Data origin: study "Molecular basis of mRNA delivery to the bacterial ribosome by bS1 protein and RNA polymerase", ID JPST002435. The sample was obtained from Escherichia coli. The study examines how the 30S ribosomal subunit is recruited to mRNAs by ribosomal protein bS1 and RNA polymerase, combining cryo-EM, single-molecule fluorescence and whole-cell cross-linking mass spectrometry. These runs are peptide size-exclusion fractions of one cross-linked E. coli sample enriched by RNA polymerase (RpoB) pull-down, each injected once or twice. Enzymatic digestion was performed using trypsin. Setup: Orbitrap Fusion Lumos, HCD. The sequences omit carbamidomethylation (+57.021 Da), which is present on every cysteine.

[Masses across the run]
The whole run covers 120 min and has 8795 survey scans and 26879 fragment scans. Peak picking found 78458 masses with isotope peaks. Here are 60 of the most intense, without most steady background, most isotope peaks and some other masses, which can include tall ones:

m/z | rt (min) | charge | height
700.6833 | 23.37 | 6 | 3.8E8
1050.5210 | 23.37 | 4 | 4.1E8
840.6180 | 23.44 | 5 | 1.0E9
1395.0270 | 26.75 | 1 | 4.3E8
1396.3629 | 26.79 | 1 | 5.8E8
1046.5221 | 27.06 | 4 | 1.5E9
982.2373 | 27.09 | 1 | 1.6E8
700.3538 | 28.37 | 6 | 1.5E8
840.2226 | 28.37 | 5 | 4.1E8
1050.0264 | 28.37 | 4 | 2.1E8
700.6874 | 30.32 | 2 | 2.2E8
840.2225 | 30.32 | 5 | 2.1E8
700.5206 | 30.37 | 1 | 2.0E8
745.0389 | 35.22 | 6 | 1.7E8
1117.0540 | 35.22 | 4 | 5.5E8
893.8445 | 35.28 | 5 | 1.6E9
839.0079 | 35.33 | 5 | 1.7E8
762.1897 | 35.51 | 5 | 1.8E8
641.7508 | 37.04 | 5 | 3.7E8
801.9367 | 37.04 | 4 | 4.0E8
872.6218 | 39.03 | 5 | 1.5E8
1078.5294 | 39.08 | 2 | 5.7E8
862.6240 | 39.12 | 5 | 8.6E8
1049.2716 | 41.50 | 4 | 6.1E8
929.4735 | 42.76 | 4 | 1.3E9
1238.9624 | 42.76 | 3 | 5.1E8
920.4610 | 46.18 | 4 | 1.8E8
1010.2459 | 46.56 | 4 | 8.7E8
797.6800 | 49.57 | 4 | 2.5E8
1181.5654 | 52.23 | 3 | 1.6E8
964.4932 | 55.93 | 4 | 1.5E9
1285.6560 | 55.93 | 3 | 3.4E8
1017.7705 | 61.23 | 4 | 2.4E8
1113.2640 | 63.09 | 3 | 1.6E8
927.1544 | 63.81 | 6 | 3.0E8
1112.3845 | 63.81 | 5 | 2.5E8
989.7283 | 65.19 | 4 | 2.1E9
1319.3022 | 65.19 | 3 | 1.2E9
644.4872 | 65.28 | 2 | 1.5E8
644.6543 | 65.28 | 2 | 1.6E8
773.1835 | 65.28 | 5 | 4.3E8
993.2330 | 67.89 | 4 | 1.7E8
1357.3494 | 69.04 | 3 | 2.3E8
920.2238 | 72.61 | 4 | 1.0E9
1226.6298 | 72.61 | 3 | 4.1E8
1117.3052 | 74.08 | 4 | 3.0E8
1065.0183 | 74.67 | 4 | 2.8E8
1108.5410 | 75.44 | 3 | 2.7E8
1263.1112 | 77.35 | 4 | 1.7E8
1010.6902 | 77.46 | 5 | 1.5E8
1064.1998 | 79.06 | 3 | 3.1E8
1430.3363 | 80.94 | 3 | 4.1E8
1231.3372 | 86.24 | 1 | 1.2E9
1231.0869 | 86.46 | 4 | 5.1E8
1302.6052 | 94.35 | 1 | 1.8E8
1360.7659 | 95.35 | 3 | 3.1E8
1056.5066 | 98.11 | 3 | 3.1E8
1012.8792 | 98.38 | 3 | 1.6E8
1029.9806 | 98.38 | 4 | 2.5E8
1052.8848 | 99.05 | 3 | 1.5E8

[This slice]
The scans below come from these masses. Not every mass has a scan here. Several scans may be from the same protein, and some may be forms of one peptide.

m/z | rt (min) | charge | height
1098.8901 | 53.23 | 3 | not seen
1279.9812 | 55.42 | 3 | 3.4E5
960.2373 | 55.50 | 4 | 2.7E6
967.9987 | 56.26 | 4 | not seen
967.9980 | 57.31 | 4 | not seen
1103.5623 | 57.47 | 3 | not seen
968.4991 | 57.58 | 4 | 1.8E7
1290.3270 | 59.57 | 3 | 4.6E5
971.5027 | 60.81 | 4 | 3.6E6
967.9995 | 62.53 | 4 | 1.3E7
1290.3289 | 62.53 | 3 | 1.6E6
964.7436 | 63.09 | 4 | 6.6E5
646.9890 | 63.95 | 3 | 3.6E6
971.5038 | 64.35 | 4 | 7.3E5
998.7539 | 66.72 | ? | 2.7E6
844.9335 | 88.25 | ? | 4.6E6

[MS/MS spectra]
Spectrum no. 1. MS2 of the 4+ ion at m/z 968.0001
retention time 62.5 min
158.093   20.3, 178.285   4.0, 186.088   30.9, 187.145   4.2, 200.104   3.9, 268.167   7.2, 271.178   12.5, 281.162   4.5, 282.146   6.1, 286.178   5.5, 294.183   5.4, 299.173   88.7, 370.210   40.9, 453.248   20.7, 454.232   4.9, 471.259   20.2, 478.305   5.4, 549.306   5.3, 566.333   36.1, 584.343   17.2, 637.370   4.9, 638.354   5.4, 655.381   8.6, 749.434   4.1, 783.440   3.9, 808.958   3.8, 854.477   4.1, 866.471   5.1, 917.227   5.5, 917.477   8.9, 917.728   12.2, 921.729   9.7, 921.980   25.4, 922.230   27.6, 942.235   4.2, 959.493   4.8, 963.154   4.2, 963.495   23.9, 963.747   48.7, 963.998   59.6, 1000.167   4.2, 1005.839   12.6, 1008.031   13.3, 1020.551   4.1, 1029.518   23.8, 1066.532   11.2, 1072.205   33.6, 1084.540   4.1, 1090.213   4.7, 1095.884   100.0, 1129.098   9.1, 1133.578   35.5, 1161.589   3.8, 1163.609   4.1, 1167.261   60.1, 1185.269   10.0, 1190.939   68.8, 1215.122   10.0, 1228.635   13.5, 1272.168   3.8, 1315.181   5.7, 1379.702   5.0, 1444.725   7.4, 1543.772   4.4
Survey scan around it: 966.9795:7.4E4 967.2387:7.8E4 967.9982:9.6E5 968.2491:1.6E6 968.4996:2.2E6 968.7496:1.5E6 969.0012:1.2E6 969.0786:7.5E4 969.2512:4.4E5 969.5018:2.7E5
Sequence: NALATIAQAQEESLGDNKPADDLLNLE[Methyl]GVDRDLAFK - fairly confident
Fragment annotation: 158.093 -> a2, 186.088 -> b2, 200.104 -> internal-AQ, 268.167 -> internal-LAT-H2O, 271.178 -> a3, 281.162 -> b3-H2O, 282.146 -> b3-NH3, 286.178 -> internal-LAT, 294.183 -> y2, 299.173 -> b3, 370.210 -> b4, 453.248 -> b5-H2O, 454.232 -> b5-NH3, 471.259 -> b5, 478.305 -> y4, 566.333 -> b6-H2O, 584.343 -> b6, 637.370 -> b7-H2O, 638.354 -> b7-NH3, 655.381 -> b7, 749.434 -> y6, 783.440 -> b8, 808.958 -> y14++, 854.477 -> b9, 866.471 -> y15++, 921.729 -> y34++++, 921.980 -> y34++++ iso1, 922.230 -> y34++++ iso2, 963.154 -> y26+++, 963.495 -> parent-H2O++++, 963.747 -> parent-NH3++++, 963.998 -> parent-NH3++++ iso1, 1005.839 -> y27+++, 1008.031 -> y18++, 1020.551 -> y9, 1029.518 -> y28+++, 1072.205 -> y29+++, 1095.884 -> y30+++, 1129.098 -> y20++, 1133.578 -> y31+++, 1163.609 -> y10, 1167.261 -> y32+++, 1190.939 -> y33+++, 1215.122 -> y22++, 1228.635 -> y34+++, 1315.181 -> y24++, 1379.702 -> y25++, 1444.725 -> b28-H2O++, 1543.772 -> y28++

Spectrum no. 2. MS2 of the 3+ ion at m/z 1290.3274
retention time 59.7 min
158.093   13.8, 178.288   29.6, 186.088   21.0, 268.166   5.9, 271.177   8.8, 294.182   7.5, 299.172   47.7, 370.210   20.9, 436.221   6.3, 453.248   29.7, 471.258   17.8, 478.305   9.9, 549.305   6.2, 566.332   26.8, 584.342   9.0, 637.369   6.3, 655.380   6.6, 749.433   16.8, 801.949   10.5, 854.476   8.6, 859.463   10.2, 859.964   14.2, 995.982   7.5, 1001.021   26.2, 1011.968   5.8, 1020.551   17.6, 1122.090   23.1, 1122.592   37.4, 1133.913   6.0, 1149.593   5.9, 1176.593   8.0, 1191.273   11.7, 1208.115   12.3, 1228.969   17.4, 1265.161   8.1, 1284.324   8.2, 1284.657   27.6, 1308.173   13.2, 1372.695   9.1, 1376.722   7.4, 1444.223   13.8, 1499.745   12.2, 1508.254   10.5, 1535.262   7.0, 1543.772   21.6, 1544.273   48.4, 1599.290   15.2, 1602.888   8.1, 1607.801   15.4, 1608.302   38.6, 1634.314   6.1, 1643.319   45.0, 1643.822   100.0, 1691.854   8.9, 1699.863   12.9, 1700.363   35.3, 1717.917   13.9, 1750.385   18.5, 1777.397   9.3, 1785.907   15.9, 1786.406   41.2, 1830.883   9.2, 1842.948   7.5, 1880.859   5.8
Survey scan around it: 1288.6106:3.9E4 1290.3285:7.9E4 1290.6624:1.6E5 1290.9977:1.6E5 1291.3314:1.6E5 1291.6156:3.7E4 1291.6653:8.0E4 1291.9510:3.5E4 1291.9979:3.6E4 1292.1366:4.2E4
The same neutral mass as scan 1, in a different charge state, but 3 min earlier. A modification may sit on another residue here, which would move the fragments between the two sites. Shared peaks include scan 1's b6, b7, b9, y2, y4, y6, y9 and y28++.
Sequence: NALATIAQAQE[Methyl]ESLGDNKPADDLLNLEGVDRDLAFK - leaning; else NALATIAQAQEE[Methyl]SLGDNKPADDLLNLEGVDRDLAFK - doubtful
Localization is not certain.
Fragment annotation, assuming the first: 158.093 -> a2, 186.088 -> b2, 271.177 -> a3, 294.182 -> y2, 299.172 -> b3, 370.210 -> b4, 453.248 -> b5-H2O, 471.258 -> b5, 478.305 -> y4, 566.332 -> b6-H2O, 584.342 -> b6, 637.369 -> b7-H2O, 655.380 -> b7, 749.433 -> y6, 801.949 -> y14++, 854.476 -> b9, 859.463 -> y15++, 859.964 -> y15++ iso1, 1001.021 -> y18++, 1020.551 -> y9, 1122.090 -> y20++, 1122.592 -> y20++ iso1, 1149.593 -> y10, 1208.115 -> y22++, 1284.324 -> parent-H2O+++, 1284.657 -> parent-NH3+++, 1308.173 -> y24++, 1372.695 -> y25++, 1376.722 -> y12, 1444.223 -> y26++, 1499.745 -> y27-NH3++, 1508.254 -> y27++, 1535.262 -> y28-NH3++, 1543.772 -> y28++, 1544.273 -> y28++ iso1, 1599.290 -> y29-NH3++, 1602.888 -> y14, 1607.801 -> y29++, 1608.302 -> y29++ iso1, 1634.314 -> y30-H2O++, 1643.319 -> y30++, 1643.822 -> y30++ iso1, 1699.863 -> y31++, 1700.363 -> y31++ iso1, 1717.917 -> y15, 1750.385 -> y32++, 1777.397 -> y33-NH3++, 1785.907 -> y33++, 1786.406 -> y33++ iso1

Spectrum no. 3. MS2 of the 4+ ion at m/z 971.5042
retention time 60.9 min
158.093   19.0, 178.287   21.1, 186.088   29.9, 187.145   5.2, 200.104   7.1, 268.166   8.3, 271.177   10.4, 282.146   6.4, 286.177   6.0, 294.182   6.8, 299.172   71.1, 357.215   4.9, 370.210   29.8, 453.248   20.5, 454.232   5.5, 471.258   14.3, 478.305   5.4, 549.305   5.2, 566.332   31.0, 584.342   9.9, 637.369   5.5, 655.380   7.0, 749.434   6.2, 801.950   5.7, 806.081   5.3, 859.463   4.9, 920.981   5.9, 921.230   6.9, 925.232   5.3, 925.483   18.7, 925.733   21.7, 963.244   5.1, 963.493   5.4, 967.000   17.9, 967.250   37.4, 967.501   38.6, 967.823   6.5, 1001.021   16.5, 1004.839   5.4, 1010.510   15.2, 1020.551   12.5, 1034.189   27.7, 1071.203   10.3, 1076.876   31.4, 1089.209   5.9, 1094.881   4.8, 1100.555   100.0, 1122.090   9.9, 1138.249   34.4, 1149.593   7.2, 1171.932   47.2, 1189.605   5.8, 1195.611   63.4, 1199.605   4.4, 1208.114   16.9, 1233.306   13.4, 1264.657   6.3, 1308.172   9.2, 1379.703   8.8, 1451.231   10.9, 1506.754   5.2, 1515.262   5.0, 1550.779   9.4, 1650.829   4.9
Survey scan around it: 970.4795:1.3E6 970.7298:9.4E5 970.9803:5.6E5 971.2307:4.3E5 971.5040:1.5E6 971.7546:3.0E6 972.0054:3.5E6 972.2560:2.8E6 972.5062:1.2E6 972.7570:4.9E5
Compared with scan 1, this peptide measures about 14.02 Da heavier. The peaks in common include that scan's b5, b6, b7, y2, y4, y6, y9 and y25++. Shifted by that mass, divided by the ion's charge: scan 1's y26+++ to 967.823, y27+++ to 1010.510, y28++ to 1550.779, y28+++ to 1034.189, y29+++ to 1076.876.
Sequence: NALATIAQAQE[Methyl]E[Methyl]SLGDNKPADDLLNLEGVDRDLAFK - fairly confident
Fragment annotation: 158.093 -> a2, 186.088 -> b2, 200.104 -> internal-AQ, 268.166 -> internal-LAT-H2O, 271.177 -> a3, 282.146 -> b3-NH3, 286.177 -> internal-LAT, 294.182 -> y2, 299.172 -> b3, 357.215 -> internal-ALAT, 370.210 -> b4, 453.248 -> b5-H2O, 454.232 -> b5-NH3, 471.258 -> b5, 478.305 -> y4, 566.332 -> b6-H2O, 584.342 -> b6, 637.369 -> b7-H2O, 655.380 -> b7, 749.434 -> y6, 801.950 -> y14++, 859.463 -> y15++, 925.232 -> y34++++, 925.483 -> y34++++ iso1, 925.733 -> y34++++ iso2, 967.000 -> parent-H2O++++, 967.250 -> parent-NH3++++, 967.501 -> parent-NH3++++ iso1, 967.823 -> y26+++, 1001.021 -> y18++, 1010.510 -> y27+++, 1020.551 -> y9, 1034.189 -> y28+++, 1076.876 -> y29+++, 1100.555 -> y30+++, 1122.090 -> y20++, 1138.249 -> y31+++, 1149.593 -> y10, 1171.932 -> y32+++, 1195.611 -> y33+++, 1199.605 -> y22-NH3++, 1208.114 -> y22++, 1233.306 -> y34+++, 1264.657 -> y23++, 1308.172 -> y24++, 1379.703 -> y25++, 1451.231 -> y26++, 1506.754 -> y27-NH3++, 1515.262 -> y27++, 1550.779 -> y28++

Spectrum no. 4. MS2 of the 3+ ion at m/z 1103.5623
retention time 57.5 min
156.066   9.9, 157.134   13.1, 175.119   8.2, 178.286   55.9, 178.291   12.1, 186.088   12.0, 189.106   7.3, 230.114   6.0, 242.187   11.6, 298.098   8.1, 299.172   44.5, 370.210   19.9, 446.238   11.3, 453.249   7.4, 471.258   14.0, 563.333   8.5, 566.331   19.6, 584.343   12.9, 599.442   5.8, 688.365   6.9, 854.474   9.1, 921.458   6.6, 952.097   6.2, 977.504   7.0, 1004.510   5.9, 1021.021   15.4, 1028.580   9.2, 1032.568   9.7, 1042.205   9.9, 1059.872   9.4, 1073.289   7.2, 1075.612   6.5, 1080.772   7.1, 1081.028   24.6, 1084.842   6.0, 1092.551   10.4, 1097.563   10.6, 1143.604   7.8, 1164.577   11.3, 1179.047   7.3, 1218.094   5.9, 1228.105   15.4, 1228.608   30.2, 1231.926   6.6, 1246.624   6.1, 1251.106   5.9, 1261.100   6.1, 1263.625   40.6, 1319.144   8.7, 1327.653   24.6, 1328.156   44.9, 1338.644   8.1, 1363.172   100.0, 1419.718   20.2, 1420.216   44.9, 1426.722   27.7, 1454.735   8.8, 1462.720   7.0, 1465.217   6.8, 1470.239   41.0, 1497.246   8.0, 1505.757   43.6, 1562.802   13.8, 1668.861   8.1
Compared with scan 1, this peptide measures about 560.31 Da lighter. Recurring here: that scan's b2, b3, b4, b5, b6 and b9. Moved by the same mass, divided by the ion's charge: scan 1's y28++ to 1263.625 (y23++ here).
Sequence: NALATIAQAQE[Methyl]E[Methyl]SLGDNKPADDLLNLEGVDR - fairly confident
Fragment annotation: 175.119 -> y1, 186.088 -> b2, 299.172 -> b3, 370.210 -> b4, 446.238 -> y4, 453.249 -> b5-H2O, 471.258 -> b5, 566.331 -> b6-H2O, 584.343 -> b6, 688.365 -> y6, 854.474 -> b9, 977.504 -> y18++, 1021.021 -> y19++, 1028.580 -> y9, 1092.551 -> y20++, 1097.563 -> parent-H2O+++, 1143.604 -> y10, 1228.105 -> y22++, 1228.608 -> y22++ iso1, 1263.625 -> y23++, 1319.144 -> y24-NH3++, 1327.653 -> y24++, 1328.156 -> y24++ iso1, 1363.172 -> y25++, 1419.718 -> y26++, 1420.216 -> y26++ iso1, 1426.722 -> y13, 1470.239 -> y27++, 1497.246 -> y28-NH3++, 1505.757 -> y28++, 1668.861 -> y15

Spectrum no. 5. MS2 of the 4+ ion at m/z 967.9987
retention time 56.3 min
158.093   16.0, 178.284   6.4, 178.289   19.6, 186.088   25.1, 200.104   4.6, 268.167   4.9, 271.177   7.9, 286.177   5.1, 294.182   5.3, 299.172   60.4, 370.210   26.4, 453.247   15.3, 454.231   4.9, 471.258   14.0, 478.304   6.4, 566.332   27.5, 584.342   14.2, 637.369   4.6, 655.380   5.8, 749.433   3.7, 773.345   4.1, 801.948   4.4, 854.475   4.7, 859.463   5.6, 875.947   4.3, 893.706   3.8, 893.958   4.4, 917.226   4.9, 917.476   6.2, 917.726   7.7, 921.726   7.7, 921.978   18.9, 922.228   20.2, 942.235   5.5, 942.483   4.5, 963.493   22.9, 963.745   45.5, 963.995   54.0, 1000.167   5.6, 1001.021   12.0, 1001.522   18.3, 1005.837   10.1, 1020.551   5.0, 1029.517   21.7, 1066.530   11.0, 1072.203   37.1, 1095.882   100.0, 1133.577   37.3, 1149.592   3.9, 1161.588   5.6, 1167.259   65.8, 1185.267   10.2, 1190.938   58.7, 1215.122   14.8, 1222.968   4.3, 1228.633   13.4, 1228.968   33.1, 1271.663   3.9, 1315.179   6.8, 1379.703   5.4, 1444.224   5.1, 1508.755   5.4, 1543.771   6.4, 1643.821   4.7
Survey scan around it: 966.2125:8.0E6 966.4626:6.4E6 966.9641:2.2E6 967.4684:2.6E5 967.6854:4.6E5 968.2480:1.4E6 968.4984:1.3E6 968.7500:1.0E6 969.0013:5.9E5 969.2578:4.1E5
Sequence: no peptide assigned

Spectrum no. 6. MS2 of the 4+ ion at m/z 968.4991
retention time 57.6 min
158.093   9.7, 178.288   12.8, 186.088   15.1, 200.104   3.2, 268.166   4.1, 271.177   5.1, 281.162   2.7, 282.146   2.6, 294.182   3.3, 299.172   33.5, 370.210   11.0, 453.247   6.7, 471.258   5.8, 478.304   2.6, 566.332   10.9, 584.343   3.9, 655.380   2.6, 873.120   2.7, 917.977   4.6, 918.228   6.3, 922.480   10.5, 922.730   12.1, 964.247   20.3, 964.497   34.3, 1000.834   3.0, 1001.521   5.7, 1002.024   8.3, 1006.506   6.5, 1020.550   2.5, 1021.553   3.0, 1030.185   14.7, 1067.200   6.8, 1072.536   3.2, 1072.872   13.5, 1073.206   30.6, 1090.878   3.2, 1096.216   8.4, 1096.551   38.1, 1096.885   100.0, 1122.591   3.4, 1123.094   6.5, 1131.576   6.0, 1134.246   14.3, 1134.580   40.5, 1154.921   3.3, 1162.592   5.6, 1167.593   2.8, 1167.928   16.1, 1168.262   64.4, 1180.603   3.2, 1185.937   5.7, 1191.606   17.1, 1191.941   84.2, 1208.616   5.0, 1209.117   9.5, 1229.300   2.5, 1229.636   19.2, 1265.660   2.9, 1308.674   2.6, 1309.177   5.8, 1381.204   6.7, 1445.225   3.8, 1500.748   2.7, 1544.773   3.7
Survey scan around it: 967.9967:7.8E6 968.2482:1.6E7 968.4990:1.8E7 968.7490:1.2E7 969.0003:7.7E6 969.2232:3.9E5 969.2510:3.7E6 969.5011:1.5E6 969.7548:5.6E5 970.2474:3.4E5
Sequence: NALATIAQAQEESLGDNKP[Oxidation]ADDLLNLEGVDRDLAFK - doubtful
Fragment annotation: 158.093 -> a2, 186.088 -> b2, 271.177 -> a3, 281.162 -> b3-H2O, 282.146 -> b3-NH3, 294.182 -> y2, 299.172 -> b3, 370.210 -> b4, 453.247 -> b5-H2O, 471.258 -> b5, 478.304 -> y4, 566.332 -> b6-H2O, 584.343 -> b6, 655.380 -> b7, 964.247 -> parent-NH3++++, 964.497 -> parent-NH3++++ iso1, 1006.506 -> y27+++, 1020.550 -> y9, 1021.553 -> y9 iso1, 1030.185 -> y28+++, 1072.872 -> y29+++, 1073.206 -> y29+++ iso1, 1096.551 -> y30+++, 1096.885 -> y30+++ iso1, 1131.576 -> y10-H2O, 1134.246 -> y31+++, 1134.580 -> y31+++ iso1, 1167.928 -> y32+++, 1168.262 -> y32+++ iso1, 1191.606 -> y33+++, 1229.300 -> y34+++, 1445.225 -> y26++, 1500.748 -> y27-NH3++, 1544.773 -> y28++

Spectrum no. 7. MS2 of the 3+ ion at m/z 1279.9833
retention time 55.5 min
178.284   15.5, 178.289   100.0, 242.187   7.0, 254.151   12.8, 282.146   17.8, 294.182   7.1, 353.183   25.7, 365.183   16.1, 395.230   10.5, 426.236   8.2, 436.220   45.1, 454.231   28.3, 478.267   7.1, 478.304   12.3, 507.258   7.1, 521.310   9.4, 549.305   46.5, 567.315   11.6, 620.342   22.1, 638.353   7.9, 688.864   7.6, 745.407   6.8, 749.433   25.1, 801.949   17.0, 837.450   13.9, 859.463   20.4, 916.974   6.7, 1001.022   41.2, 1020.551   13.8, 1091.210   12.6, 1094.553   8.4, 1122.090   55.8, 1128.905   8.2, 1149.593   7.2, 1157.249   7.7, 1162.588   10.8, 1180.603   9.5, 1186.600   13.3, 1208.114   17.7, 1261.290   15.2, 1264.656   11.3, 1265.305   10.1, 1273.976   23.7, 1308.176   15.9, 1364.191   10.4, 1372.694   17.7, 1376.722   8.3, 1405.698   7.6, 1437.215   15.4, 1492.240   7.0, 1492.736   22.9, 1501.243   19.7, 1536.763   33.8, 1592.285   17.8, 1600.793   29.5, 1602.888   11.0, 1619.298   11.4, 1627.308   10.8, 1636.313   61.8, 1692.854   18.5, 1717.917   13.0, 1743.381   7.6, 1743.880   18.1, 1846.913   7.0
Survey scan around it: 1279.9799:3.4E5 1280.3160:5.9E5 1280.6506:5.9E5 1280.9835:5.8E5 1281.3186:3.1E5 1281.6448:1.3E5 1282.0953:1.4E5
Relative to scan 1, the neutral mass is about 31.04 Da lighter. The peaks in common include scan 1's y2, y4, y6 and y9.
Sequence: N[Ammonia-loss]ALATIAQAQEESLGDNKPADDLLNLEGVDRDLAFK - leaning
Fragment annotation: 254.151 -> a3, 282.146 -> b3, 294.182 -> y2, 353.183 -> b4, 426.236 -> a5, 436.220 -> b5-H2O, 454.231 -> b5, 478.304 -> y4, 549.305 -> b6-H2O, 567.315 -> b6, 620.342 -> b7-H2O, 638.353 -> b7, 688.864 -> y12++, 745.407 -> y13++, 749.433 -> y6, 801.949 -> y14++, 837.450 -> b9, 859.463 -> y15++, 916.974 -> y16++, 1001.022 -> y18++, 1020.551 -> y9, 1094.553 -> b11, 1122.090 -> y20++, 1149.593 -> y10, 1208.114 -> y22++, 1264.656 -> y23++, 1273.976 -> parent-H2O+++, 1308.176 -> y24++, 1364.191 -> y25-NH3++, 1372.694 -> y25++, 1376.722 -> y12, 1405.698 -> b14-H2O, 1437.215 -> y26++, 1492.240 -> y27-H2O++, 1492.736 -> y27-NH3++, 1501.243 -> y27++, 1536.763 -> y28++, 1592.285 -> y29-NH3++, 1600.793 -> y29++, 1602.888 -> y14, 1627.308 -> y30-H2O++, 1636.313 -> y30++, 1692.854 -> y31++, 1717.917 -> y15, 1743.381 -> y32++, 1743.880 -> y32++ iso1

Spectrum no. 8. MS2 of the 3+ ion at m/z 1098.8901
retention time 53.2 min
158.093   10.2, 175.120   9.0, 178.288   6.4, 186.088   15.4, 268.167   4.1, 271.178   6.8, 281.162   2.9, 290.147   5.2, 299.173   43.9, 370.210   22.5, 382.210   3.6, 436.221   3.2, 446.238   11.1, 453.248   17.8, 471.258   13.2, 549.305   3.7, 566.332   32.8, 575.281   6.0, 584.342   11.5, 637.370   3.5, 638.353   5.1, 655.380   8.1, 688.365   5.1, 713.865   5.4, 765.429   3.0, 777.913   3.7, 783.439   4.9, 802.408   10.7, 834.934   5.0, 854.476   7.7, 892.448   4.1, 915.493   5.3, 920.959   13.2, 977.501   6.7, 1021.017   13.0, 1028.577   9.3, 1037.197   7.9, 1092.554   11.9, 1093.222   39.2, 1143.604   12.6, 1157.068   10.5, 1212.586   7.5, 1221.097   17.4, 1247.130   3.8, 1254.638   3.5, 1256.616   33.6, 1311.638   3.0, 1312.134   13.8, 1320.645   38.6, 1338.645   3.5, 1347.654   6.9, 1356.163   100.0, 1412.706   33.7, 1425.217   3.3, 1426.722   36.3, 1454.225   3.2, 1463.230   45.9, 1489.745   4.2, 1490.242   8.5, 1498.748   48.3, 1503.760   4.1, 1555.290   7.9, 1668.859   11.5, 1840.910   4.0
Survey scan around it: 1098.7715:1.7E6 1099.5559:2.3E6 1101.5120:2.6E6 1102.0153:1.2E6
Against scan 4, the neutral mass is about 14.02 Da lighter. Shared peaks include that scan's y6, y9, y10, y13, y15, y18++, y19++ and y20++. Moved by the same mass, divided by the ion's charge: scan 4's y22++ to 1221.097, y23++ to 1256.616, y24++ to 1320.645, y25++ to 1356.163, y26++ to 1412.706.
Sequence: NALATIAQAQEE[Methyl]SLGDNKPADDLLNLEGVDR - leaning; else NALATIAQAQE[Methyl]ESLGDNKPADDLLNLEGVDR - doubtful
Localization is not certain.
Fragment annotation, assuming the first: 158.093 -> a2, 175.120 -> y1, 186.088 -> b2, 271.178 -> a3, 281.162 -> b3-H2O, 290.147 -> y2, 299.173 -> b3, 370.210 -> b4, 446.238 -> y4, 453.248 -> b5-H2O, 471.258 -> b5, 566.332 -> b6-H2O, 575.281 -> y5, 584.342 -> b6, 637.370 -> b7-H2O, 638.353 -> b7-NH3, 655.380 -> b7, 688.365 -> y6, 713.865 -> y13++, 765.429 -> b8-H2O, 777.913 -> y14++, 783.439 -> b8, 802.408 -> y7, 834.934 -> y15++, 854.476 -> b9, 892.448 -> y16++, 915.493 -> y8, 920.959 -> y17++, 977.501 -> y18++, 1021.017 -> y19++, 1028.577 -> y9, 1037.197 -> y29+++, 1092.554 -> y20++, 1093.222 -> parent-NH3+++, 1143.604 -> y10, 1157.068 -> y21++, 1212.586 -> y22-NH3++, 1221.097 -> y22++, 1247.130 -> b24++, 1254.638 -> b12, 1256.616 -> y23++, 1312.134 -> y24-NH3++, 1320.645 -> y24++, 1347.654 -> y25-NH3++, 1356.163 -> y25++, 1412.706 -> y26++, 1425.217 -> b27++, 1426.722 -> y13, 1454.225 -> y27-H2O++, 1463.230 -> y27++, 1489.745 -> y28-H2O++, 1490.242 -> y28-NH3++, 1498.748 -> y28++, 1555.290 -> y29++, 1668.859 -> y15, 1840.910 -> y17

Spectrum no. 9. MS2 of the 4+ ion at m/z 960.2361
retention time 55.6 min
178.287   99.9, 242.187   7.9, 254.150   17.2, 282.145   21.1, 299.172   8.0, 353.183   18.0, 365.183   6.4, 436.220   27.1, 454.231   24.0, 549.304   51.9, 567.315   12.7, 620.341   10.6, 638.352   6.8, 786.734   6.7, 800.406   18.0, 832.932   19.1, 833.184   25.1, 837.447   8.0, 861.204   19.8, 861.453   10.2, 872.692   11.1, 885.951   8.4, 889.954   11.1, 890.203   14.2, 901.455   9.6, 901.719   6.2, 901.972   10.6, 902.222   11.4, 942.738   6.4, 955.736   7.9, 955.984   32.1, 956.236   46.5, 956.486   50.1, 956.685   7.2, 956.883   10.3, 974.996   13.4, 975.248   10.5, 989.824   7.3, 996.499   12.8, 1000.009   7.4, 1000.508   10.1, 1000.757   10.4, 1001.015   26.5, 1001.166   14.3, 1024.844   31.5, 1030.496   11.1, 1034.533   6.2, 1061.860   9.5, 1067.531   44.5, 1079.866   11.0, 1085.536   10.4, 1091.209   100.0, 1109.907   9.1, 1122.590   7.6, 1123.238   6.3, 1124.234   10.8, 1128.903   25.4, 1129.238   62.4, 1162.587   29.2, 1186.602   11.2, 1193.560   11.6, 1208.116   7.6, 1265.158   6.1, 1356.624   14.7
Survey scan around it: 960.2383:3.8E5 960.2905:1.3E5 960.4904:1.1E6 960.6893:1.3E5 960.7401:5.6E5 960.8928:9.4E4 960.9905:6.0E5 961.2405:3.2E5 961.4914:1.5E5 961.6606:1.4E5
Sequence: N[Ammonia-loss]ALATIAQAQEESLGDNKPADDLLNLEGVDRDLAFK - doubtful
Fragment annotation: 254.150 -> a3, 282.145 -> b3, 353.183 -> b4, 436.220 -> b5-H2O, 454.231 -> b5, 549.304 -> b6-H2O, 567.315 -> b6, 620.341 -> b7-H2O, 638.352 -> b7, 786.734 -> y21+++, 837.447 -> b9, 889.954 -> y33++++, 890.203 -> y33++++ iso1, 955.736 -> parent-H2O++++, 955.984 -> parent-NH3++++, 956.236 -> parent-NH3++++ iso1, 956.486 -> parent-NH3++++ iso2, 1001.015 -> y18++, 1001.166 -> y27+++, 1024.844 -> y28+++, 1067.531 -> y29+++, 1091.209 -> y30+++, 1128.903 -> y31+++, 1129.238 -> y31+++ iso1, 1162.587 -> y32+++, 1208.116 -> y22++

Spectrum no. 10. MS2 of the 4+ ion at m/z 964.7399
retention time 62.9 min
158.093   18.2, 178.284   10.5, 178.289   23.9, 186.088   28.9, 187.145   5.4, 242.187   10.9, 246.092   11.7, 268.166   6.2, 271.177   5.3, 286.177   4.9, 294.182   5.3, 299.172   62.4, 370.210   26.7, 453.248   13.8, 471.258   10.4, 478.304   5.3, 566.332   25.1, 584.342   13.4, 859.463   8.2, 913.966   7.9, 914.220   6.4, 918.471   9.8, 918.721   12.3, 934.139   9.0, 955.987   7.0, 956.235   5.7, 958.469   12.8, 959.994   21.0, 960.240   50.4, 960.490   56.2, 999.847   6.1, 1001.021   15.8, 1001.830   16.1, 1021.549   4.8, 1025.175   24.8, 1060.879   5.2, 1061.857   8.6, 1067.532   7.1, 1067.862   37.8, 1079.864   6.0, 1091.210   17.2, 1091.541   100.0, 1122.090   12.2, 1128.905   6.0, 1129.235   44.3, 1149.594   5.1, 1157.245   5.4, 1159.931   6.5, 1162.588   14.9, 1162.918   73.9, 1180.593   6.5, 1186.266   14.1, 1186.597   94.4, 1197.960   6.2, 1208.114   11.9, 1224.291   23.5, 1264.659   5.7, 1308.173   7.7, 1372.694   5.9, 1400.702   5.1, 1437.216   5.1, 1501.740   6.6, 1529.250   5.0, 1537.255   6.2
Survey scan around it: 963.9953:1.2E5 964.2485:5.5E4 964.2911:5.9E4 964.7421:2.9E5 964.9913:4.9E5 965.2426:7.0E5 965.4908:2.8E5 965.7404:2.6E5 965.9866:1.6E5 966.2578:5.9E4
Against scan 1, this peptide measures about 13.04 Da lighter. Recurring here: scan 1's b2, b3, b4, b5, b6, y2 and y4. Moved by the same mass, divided by the ion's charge: that scan's y28++ to 1537.255, y28+++ to 1025.175, y29+++ to 1067.862, y30+++ to 1091.541, y31+++ to 1129.235.
Sequence: NALATIAQAQ[Deamidated]EESLGDNKPADDLLNLEGVDRDLAFK - fairly confident; else NALATIAQ[Deamidated]AQEESLGDNKPADDLLNLEGVDRDLAFK - doubtful
Localization is not certain.
Fragment annotation, assuming the first: 158.093 -> a2, 186.088 -> b2, 268.166 -> internal-LAT-H2O, 271.177 -> a3, 286.177 -> internal-LAT, 294.182 -> y2, 299.172 -> b3, 370.210 -> b4, 453.248 -> b5-H2O, 471.258 -> b5, 478.304 -> y4, 566.332 -> b6-H2O, 584.342 -> b6, 859.463 -> y15++, 918.471 -> y34++++, 918.721 -> y34++++ iso1, 960.240 -> parent-H2O++++, 960.490 -> parent-NH3++++, 1001.021 -> y18++, 1025.175 -> y28+++, 1067.862 -> y29+++, 1091.541 -> y30+++, 1122.090 -> y20++, 1129.235 -> y31+++, 1149.594 -> y10, 1162.918 -> y32+++, 1186.597 -> y33+++, 1208.114 -> y22++, 1224.291 -> y34+++, 1264.659 -> y23++, 1308.173 -> y24++, 1372.694 -> y25++, 1437.216 -> y26++, 1501.740 -> y27++, 1537.255 -> y28++

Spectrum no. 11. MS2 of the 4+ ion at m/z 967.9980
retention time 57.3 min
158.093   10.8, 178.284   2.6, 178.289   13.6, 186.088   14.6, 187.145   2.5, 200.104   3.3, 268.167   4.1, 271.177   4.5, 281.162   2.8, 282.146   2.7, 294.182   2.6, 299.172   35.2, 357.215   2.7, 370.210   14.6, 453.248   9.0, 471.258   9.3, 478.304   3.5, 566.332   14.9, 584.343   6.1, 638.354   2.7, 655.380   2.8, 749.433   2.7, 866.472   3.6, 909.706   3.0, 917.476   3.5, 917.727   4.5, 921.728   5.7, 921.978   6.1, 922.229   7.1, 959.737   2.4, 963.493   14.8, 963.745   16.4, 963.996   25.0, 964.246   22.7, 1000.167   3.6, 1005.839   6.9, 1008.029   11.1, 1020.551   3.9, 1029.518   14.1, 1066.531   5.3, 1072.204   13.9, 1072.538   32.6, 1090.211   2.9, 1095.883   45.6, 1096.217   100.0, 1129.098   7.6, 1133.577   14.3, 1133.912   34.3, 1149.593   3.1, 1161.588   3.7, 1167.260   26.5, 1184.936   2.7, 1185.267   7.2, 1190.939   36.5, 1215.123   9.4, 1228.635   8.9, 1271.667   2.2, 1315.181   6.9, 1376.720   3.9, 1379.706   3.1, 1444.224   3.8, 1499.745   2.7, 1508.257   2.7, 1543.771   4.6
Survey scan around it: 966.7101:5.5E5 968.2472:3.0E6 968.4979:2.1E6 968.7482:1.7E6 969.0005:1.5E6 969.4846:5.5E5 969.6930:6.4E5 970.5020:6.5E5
Sequence: not identified

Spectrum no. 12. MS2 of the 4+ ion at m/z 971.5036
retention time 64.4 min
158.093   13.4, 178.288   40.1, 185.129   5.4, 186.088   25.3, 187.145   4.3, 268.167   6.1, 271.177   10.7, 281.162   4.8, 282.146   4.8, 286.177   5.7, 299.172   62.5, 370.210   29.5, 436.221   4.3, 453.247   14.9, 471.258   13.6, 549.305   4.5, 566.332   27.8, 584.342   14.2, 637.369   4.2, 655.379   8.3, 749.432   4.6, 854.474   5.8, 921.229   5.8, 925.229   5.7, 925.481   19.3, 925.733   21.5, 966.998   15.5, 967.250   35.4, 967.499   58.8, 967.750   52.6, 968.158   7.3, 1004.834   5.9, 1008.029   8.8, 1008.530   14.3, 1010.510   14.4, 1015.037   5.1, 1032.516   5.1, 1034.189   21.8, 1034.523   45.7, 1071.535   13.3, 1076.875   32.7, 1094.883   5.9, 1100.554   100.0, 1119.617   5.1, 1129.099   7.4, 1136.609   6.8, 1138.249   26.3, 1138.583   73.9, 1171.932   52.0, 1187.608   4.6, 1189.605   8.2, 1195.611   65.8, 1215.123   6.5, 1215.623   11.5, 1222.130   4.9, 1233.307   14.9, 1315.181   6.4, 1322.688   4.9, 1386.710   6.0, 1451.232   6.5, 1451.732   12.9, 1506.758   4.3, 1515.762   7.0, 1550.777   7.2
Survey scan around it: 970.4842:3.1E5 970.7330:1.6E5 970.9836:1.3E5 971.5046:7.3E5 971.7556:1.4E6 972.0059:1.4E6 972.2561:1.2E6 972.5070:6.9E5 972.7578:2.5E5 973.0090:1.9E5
Sequence: NALATIAQAQEE[Methyl]SLGDNKPADDLLNLE[Methyl]GVDRDLAFK - doubtful; else NALATIAQAQEE[Methyl]SLGDNKPADD[Methyl]LLNLEGVDRDLAFK - doubtful; else NALATIAQAQEE[Methyl]SLGDNKPADDLLNLEGVD[Methyl]RDLAFK - doubtful; else NALATIAQAQEE[Methyl]SLGDNKPAD[Methyl]DLLNLEGVDRDLAFK - doubtful
Localization is not certain.
Fragment annotation, assuming the first: 158.093 -> a2, 185.129 -> internal-AL, 186.088 -> b2, 268.167 -> internal-LAT-H2O, 271.177 -> a3, 281.162 -> b3-H2O, 282.146 -> b3-NH3, 286.177 -> internal-LAT, 299.172 -> b3, 370.210 -> b4, 453.247 -> b5-H2O, 471.258 -> b5, 566.332 -> b6-H2O, 584.342 -> b6, 637.369 -> b7-H2O, 655.379 -> b7, 749.432 -> y6, 854.474 -> b9, 925.229 -> y34++++, 925.481 -> y34++++ iso1, 925.733 -> y34++++ iso2, 966.998 -> parent-H2O++++, 967.250 -> parent-NH3++++, 967.499 -> parent-NH3++++ iso1, 967.750 -> parent-NH3++++ iso2, 1008.029 -> y18++, 1008.530 -> y18++ iso1, 1010.510 -> y27+++, 1034.189 -> y28+++, 1034.523 -> y28+++ iso1, 1076.875 -> y29+++, 1100.554 -> y30+++, 1129.099 -> y20++, 1138.249 -> y31+++, 1138.583 -> y31+++ iso1, 1171.932 -> y32+++, 1195.611 -> y33+++, 1215.123 -> y22++, 1215.623 -> y22++ iso1, 1233.307 -> y34+++, 1315.181 -> y24++, 1386.710 -> y25++, 1451.232 -> y26++, 1451.732 -> b28-H2O++, 1506.758 -> y27-NH3++, 1550.777 -> y28++

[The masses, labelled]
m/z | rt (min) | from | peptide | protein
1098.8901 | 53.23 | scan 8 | NALATIAQAQEE[Methyl]SLGDNKPADDLLNLEGVDR (site uncertain) | nusA
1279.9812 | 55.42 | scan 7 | N[Ammonia-loss]ALATIAQAQEESLGDNKPADDLLNLEGVDRDLAFK (uncertain) | nusA, if the peptide is right
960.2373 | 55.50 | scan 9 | N[Ammonia-loss]ALATIAQAQEESLGDNKPADDLLNLEGVDRDLAFK (only a guess) | nusA, if the peptide is right
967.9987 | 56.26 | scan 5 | unlabelled | -
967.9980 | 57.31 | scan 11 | unlabelled | -
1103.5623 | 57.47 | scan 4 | NALATIAQAQE[Methyl]E[Methyl]SLGDNKPADDLLNLEGVDR | nusA
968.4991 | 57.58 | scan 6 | NALATIAQAQEESLGDNKP[Oxidation]ADDLLNLEGVDRDLAFK (only a guess) | nusA, if the peptide is right
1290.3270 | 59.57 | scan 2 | NALATIAQAQE[Methyl]ESLGDNKPADDLLNLEGVDRDLAFK (site uncertain) | nusA
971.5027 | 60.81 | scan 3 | NALATIAQAQE[Methyl]E[Methyl]SLGDNKPADDLLNLEGVDRDLAFK | nusA
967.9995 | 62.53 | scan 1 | NALATIAQAQEESLGDNKPADDLLNLE[Methyl]GVDRDLAFK | nusA
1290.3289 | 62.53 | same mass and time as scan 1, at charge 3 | NALATIAQAQEESLGDNKPADDLLNLE[Methyl]GVDRDLAFK | nusA
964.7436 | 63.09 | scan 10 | NALATIAQAQ[Deamidated]EESLGDNKPADDLLNLEGVDRDLAFK (site uncertain) | nusA
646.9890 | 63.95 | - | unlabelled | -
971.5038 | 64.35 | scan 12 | NALATIAQAQEE[Methyl]SLGDNKPADDLLNLE[Methyl]GVDRDLAFK (only a guess) | nusA, if the peptide is right
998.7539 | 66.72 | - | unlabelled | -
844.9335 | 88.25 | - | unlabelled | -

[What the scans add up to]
- Scans 1, 2, 3, 4, 8 and 10: 2 peptides of Transcription termination/antitermination protein NusA (nusA, P0AFF8). These scans cover residues 412-447 of its 495 residues. Scans 6, 7, 9 and 12 may belong here too.